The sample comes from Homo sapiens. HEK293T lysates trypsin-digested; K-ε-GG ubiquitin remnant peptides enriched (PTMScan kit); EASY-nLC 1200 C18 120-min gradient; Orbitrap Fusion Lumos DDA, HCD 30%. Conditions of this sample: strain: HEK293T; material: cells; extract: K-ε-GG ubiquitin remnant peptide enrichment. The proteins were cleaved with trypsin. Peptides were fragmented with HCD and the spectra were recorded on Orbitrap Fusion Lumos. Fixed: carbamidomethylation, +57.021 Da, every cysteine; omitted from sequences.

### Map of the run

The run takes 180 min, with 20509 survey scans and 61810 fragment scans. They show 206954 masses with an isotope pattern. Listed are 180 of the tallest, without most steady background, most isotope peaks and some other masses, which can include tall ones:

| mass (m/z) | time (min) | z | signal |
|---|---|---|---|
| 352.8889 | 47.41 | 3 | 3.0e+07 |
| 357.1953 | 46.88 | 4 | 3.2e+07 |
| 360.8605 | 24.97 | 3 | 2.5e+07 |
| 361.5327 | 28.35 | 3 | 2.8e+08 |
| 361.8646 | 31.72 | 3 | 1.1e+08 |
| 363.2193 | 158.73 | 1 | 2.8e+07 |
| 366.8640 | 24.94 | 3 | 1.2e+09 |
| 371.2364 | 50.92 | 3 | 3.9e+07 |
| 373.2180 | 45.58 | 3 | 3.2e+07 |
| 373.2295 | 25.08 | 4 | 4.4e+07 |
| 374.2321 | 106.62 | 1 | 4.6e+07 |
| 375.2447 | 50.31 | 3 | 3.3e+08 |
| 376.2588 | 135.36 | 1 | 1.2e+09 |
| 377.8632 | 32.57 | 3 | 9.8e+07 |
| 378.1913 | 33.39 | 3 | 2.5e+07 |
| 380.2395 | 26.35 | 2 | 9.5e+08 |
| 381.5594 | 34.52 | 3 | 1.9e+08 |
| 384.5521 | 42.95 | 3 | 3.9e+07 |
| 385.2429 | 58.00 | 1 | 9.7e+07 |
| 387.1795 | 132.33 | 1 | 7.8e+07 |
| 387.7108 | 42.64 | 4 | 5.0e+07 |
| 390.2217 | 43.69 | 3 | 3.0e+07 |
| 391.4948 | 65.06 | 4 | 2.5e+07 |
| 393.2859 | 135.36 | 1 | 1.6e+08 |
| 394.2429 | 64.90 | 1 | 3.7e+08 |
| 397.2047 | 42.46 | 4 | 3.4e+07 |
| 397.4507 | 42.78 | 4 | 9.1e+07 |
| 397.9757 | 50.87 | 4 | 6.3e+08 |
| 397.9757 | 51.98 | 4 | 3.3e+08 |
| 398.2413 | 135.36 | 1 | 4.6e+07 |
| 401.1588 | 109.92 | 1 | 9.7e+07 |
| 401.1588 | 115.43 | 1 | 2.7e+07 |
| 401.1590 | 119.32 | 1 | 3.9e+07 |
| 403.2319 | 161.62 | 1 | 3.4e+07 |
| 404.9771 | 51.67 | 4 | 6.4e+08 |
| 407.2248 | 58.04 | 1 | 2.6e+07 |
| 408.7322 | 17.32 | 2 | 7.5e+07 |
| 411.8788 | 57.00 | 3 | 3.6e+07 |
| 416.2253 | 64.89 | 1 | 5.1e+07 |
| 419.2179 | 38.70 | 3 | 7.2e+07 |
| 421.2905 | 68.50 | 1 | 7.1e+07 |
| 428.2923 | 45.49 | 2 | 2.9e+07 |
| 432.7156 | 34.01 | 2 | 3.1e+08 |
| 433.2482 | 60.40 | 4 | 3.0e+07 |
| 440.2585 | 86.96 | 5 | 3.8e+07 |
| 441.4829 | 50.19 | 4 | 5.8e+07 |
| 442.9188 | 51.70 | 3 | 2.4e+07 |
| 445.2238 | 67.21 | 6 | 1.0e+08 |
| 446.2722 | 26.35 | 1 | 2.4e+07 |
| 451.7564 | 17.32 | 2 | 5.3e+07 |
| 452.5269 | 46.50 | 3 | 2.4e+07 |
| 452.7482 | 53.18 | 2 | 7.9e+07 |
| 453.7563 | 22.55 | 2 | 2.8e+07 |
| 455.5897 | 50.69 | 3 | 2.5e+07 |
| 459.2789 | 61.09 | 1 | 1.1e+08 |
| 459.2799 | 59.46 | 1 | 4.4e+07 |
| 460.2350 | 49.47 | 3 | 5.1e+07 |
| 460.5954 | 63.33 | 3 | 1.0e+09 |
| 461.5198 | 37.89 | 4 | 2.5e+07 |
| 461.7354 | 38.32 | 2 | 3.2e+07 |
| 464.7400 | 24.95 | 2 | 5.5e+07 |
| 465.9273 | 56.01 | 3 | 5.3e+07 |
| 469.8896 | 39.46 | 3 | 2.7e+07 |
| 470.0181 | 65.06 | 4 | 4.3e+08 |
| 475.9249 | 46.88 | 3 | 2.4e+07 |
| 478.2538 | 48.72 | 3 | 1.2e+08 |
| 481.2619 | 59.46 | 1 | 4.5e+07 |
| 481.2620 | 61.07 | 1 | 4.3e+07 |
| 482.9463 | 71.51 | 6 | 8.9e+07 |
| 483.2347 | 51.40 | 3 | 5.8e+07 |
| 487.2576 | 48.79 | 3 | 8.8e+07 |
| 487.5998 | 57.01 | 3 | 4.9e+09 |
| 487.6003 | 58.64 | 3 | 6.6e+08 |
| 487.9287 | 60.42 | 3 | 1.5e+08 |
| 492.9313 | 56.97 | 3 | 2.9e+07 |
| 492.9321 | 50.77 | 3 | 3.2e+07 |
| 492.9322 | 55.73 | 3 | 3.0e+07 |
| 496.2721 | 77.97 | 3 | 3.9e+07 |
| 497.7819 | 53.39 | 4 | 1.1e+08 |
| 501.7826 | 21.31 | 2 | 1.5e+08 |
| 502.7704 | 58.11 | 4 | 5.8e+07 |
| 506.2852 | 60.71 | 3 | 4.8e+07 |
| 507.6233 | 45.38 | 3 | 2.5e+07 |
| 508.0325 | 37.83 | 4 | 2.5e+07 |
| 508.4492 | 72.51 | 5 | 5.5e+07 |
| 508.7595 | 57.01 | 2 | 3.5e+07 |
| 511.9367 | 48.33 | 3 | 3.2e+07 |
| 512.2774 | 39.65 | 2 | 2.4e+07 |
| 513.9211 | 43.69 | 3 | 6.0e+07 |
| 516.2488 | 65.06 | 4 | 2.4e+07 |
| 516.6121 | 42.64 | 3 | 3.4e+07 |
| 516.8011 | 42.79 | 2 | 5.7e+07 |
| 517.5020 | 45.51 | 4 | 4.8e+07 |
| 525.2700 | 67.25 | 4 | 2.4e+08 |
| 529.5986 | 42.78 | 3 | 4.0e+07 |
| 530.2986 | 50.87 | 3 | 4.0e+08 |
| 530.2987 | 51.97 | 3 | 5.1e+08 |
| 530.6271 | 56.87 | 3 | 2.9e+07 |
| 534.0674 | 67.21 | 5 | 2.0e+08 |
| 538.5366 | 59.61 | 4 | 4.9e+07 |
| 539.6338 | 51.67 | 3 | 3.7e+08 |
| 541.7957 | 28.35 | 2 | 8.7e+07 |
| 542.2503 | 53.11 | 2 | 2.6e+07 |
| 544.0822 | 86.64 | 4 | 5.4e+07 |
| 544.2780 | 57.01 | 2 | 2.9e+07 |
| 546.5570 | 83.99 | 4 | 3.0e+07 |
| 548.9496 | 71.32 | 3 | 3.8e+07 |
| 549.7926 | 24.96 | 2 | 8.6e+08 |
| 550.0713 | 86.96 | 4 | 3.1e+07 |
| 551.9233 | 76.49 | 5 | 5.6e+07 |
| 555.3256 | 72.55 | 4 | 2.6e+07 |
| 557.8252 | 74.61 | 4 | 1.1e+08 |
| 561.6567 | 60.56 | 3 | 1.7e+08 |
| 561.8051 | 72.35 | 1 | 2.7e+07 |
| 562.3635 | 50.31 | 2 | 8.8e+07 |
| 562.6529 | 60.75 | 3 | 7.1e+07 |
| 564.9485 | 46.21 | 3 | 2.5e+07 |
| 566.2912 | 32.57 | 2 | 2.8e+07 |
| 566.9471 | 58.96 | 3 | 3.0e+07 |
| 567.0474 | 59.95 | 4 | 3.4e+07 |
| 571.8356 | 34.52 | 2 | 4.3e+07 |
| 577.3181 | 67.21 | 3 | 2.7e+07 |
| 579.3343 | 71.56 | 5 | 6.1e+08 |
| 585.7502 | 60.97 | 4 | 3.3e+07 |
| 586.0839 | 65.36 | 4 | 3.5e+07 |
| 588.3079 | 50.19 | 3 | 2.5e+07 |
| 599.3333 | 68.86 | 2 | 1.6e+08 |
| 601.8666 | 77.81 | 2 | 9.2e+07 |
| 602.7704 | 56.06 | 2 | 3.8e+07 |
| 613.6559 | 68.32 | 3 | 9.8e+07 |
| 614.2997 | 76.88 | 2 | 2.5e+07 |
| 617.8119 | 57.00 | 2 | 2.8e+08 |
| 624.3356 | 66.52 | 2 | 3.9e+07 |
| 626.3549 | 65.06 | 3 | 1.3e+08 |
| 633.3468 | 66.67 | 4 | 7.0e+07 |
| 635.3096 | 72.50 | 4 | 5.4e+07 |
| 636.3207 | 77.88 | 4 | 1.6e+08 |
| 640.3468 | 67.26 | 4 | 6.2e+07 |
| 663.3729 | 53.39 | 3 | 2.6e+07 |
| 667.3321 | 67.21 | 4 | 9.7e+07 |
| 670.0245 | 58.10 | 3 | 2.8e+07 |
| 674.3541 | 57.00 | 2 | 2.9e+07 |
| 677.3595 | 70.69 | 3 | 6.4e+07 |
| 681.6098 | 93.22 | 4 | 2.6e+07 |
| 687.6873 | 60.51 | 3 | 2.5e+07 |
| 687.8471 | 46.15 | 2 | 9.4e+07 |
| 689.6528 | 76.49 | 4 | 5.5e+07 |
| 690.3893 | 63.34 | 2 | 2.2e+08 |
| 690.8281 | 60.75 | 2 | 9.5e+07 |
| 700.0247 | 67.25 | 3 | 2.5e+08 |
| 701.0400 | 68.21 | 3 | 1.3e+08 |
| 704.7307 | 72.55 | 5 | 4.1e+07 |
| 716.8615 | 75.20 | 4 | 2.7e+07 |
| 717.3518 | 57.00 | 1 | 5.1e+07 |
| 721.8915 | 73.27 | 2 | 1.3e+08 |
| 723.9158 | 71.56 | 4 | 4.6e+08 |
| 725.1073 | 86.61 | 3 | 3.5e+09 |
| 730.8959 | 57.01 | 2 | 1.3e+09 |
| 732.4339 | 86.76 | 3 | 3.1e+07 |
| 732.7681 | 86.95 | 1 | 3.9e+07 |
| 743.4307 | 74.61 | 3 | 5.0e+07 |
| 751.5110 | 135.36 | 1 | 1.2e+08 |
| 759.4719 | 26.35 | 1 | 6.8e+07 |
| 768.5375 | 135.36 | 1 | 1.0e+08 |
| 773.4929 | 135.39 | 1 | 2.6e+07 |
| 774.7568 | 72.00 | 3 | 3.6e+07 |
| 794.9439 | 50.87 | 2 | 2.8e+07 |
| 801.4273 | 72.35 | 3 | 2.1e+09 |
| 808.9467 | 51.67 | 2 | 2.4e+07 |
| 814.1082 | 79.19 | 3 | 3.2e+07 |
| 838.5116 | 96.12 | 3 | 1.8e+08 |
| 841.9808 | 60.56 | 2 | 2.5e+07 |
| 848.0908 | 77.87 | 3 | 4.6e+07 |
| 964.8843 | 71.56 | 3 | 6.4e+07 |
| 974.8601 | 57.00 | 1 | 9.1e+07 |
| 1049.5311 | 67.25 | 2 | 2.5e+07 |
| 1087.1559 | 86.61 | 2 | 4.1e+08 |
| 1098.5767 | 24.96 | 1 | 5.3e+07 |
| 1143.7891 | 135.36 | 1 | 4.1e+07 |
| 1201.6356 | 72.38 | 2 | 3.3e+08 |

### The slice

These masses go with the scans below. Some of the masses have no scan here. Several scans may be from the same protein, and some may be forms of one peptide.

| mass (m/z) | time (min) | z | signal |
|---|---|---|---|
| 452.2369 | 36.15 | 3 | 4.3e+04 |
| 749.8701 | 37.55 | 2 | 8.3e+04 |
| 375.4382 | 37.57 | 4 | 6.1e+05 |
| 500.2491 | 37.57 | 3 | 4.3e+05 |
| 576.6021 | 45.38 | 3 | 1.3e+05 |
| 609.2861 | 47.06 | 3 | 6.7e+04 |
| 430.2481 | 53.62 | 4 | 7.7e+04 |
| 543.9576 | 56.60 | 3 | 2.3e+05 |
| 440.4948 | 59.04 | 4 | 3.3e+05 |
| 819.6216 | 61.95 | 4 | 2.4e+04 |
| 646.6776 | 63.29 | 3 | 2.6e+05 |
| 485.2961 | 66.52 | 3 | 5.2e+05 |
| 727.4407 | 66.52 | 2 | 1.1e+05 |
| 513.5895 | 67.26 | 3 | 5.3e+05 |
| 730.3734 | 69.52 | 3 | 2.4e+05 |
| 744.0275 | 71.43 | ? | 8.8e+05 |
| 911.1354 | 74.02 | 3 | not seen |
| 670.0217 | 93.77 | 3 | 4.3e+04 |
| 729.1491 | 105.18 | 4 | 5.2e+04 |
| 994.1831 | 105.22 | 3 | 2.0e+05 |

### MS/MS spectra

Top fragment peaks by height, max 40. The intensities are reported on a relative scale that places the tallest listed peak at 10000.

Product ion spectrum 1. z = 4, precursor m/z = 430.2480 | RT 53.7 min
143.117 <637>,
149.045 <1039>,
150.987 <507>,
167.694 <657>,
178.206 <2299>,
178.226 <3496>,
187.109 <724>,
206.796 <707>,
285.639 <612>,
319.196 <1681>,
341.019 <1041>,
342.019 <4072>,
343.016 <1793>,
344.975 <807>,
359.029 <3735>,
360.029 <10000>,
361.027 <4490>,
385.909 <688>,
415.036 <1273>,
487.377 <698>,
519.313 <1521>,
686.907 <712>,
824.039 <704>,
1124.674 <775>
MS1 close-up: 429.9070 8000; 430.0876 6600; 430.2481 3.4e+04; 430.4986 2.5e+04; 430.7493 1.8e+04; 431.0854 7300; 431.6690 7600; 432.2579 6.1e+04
Suggested sequence: EK(+114.04)EKVSTAVLSITAK [unlikely, 30%]; EKEK(+114.04)VSTAVLSITAK [unlikely, 25%]
Protein: 26S proteasome non-ATPase regulatory subunit 1 (PSMD1, Q99460), if the peptide is right
Assignments for the first candidate: {"y3": 319.20, "y5": 519.31}

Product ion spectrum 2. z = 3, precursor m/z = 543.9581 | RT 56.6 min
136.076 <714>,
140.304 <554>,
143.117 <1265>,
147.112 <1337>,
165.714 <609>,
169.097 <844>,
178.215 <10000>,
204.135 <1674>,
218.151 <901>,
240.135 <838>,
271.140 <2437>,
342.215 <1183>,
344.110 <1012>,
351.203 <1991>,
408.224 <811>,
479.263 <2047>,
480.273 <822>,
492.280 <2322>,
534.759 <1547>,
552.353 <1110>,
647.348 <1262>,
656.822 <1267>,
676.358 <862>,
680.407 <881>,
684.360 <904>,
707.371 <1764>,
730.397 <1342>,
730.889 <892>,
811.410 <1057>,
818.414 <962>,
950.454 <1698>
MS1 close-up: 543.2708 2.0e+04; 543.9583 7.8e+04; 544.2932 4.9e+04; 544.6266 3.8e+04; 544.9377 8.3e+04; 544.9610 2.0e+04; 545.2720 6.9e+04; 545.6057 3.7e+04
Suggested sequence: VK(+114.04)PLQDQNELFGK [confident, 99%]
Protein: Splicing factor 3A subunit 3 (SF3A3, Q12874)
Assignments: {"y1": 147.11, "y2": 204.14, "b2": 342.22, "y3": 351.20, "b4": 552.35, "b5": 680.41, "y6": 707.37, "y7-NH3": 818.41, "y8": 950.45}

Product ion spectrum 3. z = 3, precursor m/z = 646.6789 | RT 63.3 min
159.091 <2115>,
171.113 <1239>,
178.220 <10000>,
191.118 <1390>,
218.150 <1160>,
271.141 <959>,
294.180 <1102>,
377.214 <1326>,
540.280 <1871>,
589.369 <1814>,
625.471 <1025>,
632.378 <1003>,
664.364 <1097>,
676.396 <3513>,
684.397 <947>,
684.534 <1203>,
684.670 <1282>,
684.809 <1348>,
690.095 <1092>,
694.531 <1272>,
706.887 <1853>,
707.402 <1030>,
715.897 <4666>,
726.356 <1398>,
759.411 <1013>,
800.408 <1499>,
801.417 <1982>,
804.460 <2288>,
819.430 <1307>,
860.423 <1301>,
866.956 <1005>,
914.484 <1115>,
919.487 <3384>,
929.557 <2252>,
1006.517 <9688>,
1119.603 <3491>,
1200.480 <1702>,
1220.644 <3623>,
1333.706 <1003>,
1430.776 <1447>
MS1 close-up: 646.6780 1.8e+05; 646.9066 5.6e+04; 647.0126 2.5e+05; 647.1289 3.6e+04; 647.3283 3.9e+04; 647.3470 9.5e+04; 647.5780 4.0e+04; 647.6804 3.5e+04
Suggested sequence: IGYSSPLTLSDQSSK(+114.04)IK [probable, 95%]
Protein: Long-chain-fatty-acid--CoA ligase 4 (ACSL4, O60488)
Assignments: {"b2": 171.11, "y4": 589.37, "y5": 676.40, "y12-H2O++": 706.89, "y12++": 715.90, "y13++": 759.41, "b8-H2O": 801.42, "y6": 804.46, "b8": 819.43, "b9-H2O": 914.48, "y7": 919.49, "y8": 1006.52, "y9": 1119.60, "y10": 1220.64, "y12": 1430.78}

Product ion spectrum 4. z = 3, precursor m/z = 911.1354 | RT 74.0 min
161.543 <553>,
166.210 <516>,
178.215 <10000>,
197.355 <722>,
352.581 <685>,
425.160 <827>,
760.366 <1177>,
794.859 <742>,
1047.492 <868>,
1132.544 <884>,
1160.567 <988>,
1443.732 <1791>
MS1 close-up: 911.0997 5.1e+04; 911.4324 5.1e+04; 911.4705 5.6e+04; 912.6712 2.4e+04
Suggested sequence: K(+114.04)GSKGDCTVLKPTLMAAVPEIMDR [possible, 40%]; KGSK(+114.04)GDCTVLKPTLMAAVPEIMDR [unlikely, 20%]
Protein: Long-chain-fatty-acid--CoA ligase 4 (ACSL4, O60488), if the peptide is right
Assignments for the first candidate: {"y6": 760.37, "b9": 1047.49, "y10": 1132.54, "b10": 1160.57, "y13": 1443.73}

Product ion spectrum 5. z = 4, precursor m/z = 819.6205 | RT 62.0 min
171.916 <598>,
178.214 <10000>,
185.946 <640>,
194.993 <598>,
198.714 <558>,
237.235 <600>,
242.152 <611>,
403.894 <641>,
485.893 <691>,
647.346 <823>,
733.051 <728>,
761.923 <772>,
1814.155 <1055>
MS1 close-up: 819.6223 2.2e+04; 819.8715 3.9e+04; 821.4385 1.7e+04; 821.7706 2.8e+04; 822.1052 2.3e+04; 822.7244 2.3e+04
Suggested sequence: QLTPPEGSSK(+114.04)SEQDQAENEGEDSAVLMER [possible, 60%]
Protein: Eukaryotic translation initiation factor 3 subunit C-like protein (EIF3CL, B5ME19) (or a close relative), if the peptide is right
Assignments: {"b2": 242.15, "y5": 647.35}

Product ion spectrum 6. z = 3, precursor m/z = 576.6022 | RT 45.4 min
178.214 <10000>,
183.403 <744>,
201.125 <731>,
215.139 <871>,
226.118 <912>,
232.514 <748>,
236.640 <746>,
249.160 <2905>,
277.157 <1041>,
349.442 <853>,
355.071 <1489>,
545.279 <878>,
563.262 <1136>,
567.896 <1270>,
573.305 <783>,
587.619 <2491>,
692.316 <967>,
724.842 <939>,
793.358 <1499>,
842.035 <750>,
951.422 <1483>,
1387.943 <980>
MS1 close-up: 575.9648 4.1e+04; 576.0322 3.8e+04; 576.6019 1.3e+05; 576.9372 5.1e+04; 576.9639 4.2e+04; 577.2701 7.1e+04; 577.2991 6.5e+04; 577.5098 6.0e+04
Suggested sequence: YLEEK(+114.04)GTTEEVCR [probable, 90%]
Protein: Eukaryotic translation initiation factor 3 subunit C-like protein (EIF3CL, B5ME19) (or a close relative)
Assignments: {"a2": 249.16, "b2": 277.16, "y4": 563.26, "y5": 692.32, "y6": 793.36, "y8": 951.42}

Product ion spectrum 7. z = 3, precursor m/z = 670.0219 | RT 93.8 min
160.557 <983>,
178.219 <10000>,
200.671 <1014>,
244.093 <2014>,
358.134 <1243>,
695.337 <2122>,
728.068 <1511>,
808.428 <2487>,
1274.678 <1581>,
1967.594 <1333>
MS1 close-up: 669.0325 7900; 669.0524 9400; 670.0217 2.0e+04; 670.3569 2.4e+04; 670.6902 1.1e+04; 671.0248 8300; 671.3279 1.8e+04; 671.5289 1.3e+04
Suggested sequence: DQNIFVQK(+114.04)LLGQFSEK [probable, 90%]
Protein: Biliverdin reductase A (BLVRA, P53004)
Assignments: {"b2": 244.09, "b3": 358.13, "y6": 695.34, "y7": 808.43, "y10-NH3": 1274.68}

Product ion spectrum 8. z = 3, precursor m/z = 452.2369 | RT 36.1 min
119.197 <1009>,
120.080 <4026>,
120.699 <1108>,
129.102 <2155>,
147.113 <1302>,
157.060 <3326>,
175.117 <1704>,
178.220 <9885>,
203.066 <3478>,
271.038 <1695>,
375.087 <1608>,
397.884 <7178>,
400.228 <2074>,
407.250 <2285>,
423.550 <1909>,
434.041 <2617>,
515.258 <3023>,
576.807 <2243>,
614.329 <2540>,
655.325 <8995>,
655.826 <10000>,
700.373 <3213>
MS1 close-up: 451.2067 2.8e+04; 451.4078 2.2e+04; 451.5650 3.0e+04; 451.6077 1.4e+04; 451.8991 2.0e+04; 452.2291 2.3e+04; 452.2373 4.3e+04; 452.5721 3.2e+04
Suggested sequence: none found

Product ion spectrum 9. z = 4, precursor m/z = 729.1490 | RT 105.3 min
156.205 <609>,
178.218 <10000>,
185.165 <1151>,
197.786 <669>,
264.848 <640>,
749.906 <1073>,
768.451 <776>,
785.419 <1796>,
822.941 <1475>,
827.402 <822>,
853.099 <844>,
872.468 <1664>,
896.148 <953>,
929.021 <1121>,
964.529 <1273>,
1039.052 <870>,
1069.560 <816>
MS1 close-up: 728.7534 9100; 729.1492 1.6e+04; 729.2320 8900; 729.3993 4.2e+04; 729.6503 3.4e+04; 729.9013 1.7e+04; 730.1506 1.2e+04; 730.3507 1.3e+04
Suggested sequence: VIQQLEGAFALVFK(+114.04)SVHFPGQAVGTR [possible, 60%]
Protein: Glutamine--fructose-6-phosphate aminotransferase [isomerizing] 1 (GFPT1, Q06210), if the peptide is right
Assignments: {"a2": 185.17, "y8": 785.42, "y14++": 822.94, "y15++": 872.47, "y16++": 929.02, "y17++": 964.53, "y10": 1069.56}

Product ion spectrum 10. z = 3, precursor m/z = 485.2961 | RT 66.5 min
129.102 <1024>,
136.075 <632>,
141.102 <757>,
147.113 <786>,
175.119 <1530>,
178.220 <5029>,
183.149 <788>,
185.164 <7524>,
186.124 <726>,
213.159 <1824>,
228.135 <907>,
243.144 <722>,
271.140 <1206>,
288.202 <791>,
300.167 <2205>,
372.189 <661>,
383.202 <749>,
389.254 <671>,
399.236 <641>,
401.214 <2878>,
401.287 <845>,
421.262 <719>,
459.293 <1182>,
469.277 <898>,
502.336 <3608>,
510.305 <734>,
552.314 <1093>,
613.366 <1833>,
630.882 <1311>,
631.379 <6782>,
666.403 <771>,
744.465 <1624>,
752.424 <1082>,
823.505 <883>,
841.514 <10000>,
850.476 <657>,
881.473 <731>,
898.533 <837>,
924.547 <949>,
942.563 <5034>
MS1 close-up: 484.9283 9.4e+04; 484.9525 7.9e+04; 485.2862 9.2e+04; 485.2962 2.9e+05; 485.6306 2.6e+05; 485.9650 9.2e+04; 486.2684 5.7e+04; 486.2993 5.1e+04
Suggested sequence: LVGK(+114.04)TPIETLIR [confident, 99%]
Protein: COUP transcription factor 2 (NR2F2, P24468) (or a close relative)
Assignments: {"y1": 175.12, "a2": 185.16, "b2": 213.16, "y2": 288.20, "internal GK(+114.04)": 300.17, "internal GK(+114.04)T-H2O": 383.20, "internal VGK(+114.04)": 399.24, "internal GK(+114.04)T": 401.21, "y3": 401.29, "y7++": 421.26, "y4": 502.34, "b5": 613.37, "y5": 631.38, "y6": 744.47, "b7": 823.51, "y7": 841.51, "y8-H2O": 924.55, "y8": 942.56}

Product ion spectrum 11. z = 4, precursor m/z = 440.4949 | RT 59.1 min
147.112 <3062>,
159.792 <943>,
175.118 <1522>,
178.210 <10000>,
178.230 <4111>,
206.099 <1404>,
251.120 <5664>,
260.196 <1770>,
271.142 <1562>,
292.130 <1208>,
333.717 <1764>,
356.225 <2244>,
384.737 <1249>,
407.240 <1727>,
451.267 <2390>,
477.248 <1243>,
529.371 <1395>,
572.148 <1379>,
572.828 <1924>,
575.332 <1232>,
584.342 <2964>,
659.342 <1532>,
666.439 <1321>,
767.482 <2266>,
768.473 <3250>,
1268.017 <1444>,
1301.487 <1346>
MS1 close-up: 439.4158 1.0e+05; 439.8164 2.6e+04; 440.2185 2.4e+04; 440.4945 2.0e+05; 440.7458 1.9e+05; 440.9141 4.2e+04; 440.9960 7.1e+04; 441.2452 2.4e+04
Suggested sequence: MFAK(+114.04)GTEITHAVVIK [probable, 90%]
Protein: Eukaryotic translation initiation factor 3 subunit C-like protein (EIF3CL, B5ME19) (or a close relative)
Assignments: {"y1": 147.11, "a2": 251.12, "y2": 260.20, "y6++": 333.72, "internal HAVV": 407.24, "y5": 529.37, "y11-H2O++": 575.33, "y11++": 584.34, "y6": 666.44, "y7": 767.48}

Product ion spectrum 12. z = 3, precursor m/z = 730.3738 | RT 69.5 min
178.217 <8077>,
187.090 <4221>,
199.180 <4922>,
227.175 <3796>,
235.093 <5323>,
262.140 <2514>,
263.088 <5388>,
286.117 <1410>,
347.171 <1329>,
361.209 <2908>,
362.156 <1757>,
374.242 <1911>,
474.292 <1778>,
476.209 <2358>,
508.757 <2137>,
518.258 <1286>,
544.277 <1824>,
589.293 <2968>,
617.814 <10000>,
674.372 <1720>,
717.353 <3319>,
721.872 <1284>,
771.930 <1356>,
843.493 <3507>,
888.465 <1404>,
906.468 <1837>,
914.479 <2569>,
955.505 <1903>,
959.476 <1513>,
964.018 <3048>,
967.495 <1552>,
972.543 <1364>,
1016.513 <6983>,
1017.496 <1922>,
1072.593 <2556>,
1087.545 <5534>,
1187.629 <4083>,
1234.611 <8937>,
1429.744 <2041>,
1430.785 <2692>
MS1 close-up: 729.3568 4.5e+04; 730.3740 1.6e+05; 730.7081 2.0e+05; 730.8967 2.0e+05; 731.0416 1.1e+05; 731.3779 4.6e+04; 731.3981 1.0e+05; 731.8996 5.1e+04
Suggested sequence: MMVGNNLK(+114.04)DTQLQQIVDK [confident, 99%]
Protein: Calcineurin subunit B type 1 (PPP3R1, P63098)
Assignments: {"a2": 235.09, "y2": 262.14, "b2": 263.09, "internal GNN": 286.12, "y3": 361.21, "b3": 362.16, "y4": 474.29, "y12++": 771.93, "y7": 843.49, "y15++": 914.48, "y16-NH3++": 955.51, "y16++": 964.02, "y9": 1072.59, "y10": 1187.63, "y11": 1429.74}

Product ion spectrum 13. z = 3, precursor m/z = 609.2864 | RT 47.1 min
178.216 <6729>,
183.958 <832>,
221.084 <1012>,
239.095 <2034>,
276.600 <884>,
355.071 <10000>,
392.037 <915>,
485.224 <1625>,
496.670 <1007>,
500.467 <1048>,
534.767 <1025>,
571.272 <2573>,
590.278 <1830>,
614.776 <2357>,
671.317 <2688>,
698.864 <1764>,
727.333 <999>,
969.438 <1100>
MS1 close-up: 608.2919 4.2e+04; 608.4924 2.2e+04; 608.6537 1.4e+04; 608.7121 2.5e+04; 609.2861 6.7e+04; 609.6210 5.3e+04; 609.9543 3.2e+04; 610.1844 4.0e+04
Suggested sequence: (-17.03)-QMK(+114.04)LCVQNSHQEAR [probable, 90%]
Protein: Cleavage stimulation factor subunit 2 tau variant (CSTF2T, Q9H0L4)
Assignments: {"b3": 485.22, "y9++": 534.77, "y10++": 614.78, "y11++": 671.32, "y8": 969.44}

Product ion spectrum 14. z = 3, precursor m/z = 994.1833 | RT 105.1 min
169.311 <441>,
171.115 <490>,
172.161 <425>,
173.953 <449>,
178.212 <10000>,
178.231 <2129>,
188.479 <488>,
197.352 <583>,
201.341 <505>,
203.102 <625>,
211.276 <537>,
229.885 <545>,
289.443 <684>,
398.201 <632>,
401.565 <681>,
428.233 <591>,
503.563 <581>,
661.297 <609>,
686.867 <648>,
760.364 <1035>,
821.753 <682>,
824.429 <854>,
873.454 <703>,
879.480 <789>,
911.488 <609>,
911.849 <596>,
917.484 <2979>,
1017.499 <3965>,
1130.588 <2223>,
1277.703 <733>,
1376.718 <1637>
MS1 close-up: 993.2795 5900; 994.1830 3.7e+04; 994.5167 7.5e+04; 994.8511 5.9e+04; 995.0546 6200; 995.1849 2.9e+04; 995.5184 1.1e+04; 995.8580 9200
Suggested sequence: TEPTAQQNLALQLAEK(+114.04)LGSLVENNER [possible, 60%]
Protein: Eukaryotic translation initiation factor 3 subunit C-like protein (EIF3CL, B5ME19) (or a close relative), if the peptide is right
Assignments: {"a2": 203.10, "y5": 661.30, "y11++": 686.87, "y6": 760.36, "y7": 873.45, "b16-NH3++": 917.48, "y9": 1017.50, "y10": 1130.59}

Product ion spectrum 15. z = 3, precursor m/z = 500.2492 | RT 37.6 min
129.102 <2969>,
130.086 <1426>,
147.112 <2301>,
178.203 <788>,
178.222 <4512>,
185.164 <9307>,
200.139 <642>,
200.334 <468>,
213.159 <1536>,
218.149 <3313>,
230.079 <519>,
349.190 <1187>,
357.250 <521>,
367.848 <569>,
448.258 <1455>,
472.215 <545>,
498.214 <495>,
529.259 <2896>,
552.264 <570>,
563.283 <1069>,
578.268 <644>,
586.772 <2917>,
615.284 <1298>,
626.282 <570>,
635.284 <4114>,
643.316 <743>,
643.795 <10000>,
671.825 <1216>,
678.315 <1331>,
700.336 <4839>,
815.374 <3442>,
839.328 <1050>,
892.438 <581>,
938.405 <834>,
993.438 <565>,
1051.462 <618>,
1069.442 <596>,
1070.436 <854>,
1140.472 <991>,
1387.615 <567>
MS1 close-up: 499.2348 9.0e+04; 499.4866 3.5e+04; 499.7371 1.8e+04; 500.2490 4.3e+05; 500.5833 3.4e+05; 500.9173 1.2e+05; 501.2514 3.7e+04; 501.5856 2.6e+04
Suggested sequence: VINDK(+114.04)HDDVMAK [confident, 99%]
Protein: 26S proteasome non-ATPase regulatory subunit 1 (PSMD1, Q99460)
Assignments: {"y1-H2O": 129.10, "y1-NH3": 130.09, "y1": 147.11, "a2": 185.16, "y2-H2O": 200.14, "b2": 213.16, "y2": 218.15, "internal ND": 230.08, "y3": 349.19, "y4": 448.26, "internal NDK(+114.04)": 472.22, "y8++": 529.26, "y5": 563.28, "y9-NH3++": 578.27, "y9++": 586.77, "y10-NH3++": 635.28, "y10++": 643.80, "y6": 678.32, "y11++": 700.34, "y7": 815.37}

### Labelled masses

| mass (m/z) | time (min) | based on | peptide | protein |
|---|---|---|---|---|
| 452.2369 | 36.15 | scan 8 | unlabelled | - |
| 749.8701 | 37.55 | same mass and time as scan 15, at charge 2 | VINDK(+114.04)HDDVMAK | PSMD1 |
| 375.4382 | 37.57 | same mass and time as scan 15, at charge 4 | VINDK(+114.04)HDDVMAK | PSMD1 |
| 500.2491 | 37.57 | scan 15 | VINDK(+114.04)HDDVMAK | PSMD1 |
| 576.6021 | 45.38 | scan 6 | YLEEK(+114.04)GTTEEVCR | EIF3CL (or a close relative) |
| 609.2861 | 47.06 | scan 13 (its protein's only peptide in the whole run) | (-17.03)-QMK(+114.04)LCVQNSHQEAR | CSTF2T (rests on one peptide) |
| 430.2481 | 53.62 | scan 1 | EK(+114.04)EKVSTAVLSITAK (only a guess) | PSMD1, if the peptide is right |
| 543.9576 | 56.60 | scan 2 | VK(+114.04)PLQDQNELFGK | SF3A3 |
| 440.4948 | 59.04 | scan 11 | MFAK(+114.04)GTEITHAVVIK | EIF3CL (or a close relative) |
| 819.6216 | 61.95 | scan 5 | QLTPPEGSSK(+114.04)SEQDQAENEGEDSAVLMER (uncertain) | EIF3CL (or a close relative), if the peptide is right |
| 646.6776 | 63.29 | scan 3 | IGYSSPLTLSDQSSK(+114.04)IK | ACSL4 |
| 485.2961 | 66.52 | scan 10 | LVGK(+114.04)TPIETLIR | NR2F2 (or a close relative) |
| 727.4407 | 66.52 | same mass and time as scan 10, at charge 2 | LVGK(+114.04)TPIETLIR | NR2F2 (or a close relative) |
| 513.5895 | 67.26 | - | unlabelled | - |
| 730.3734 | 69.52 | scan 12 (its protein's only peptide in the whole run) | MMVGNNLK(+114.04)DTQLQQIVDK | PPP3R1 (rests on one peptide) |
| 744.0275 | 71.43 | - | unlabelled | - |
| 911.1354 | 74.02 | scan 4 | K(+114.04)GSKGDCTVLKPTLMAAVPEIMDR (only a guess) | ACSL4, if the peptide is right |
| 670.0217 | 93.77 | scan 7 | DQNIFVQK(+114.04)LLGQFSEK | BLVRA |
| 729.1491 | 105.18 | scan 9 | VIQQLEGAFALVFK(+114.04)SVHFPGQAVGTR (uncertain) | GFPT1, if the peptide is right |
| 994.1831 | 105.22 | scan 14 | TEPTAQQNLALQLAEK(+114.04)LGSLVENNER (uncertain) | EIF3CL (or a close relative), if the peptide is right |

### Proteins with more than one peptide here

- Scans 6 and 11: 2 peptides of Eukaryotic translation initiation factor 3 subunit C-like protein (EIF3CL, B5ME19). These scans cover residues 318-332 and 490-502 of its 914 residues. Each could also come from a close relative. Scans 5 and 14 may belong here too.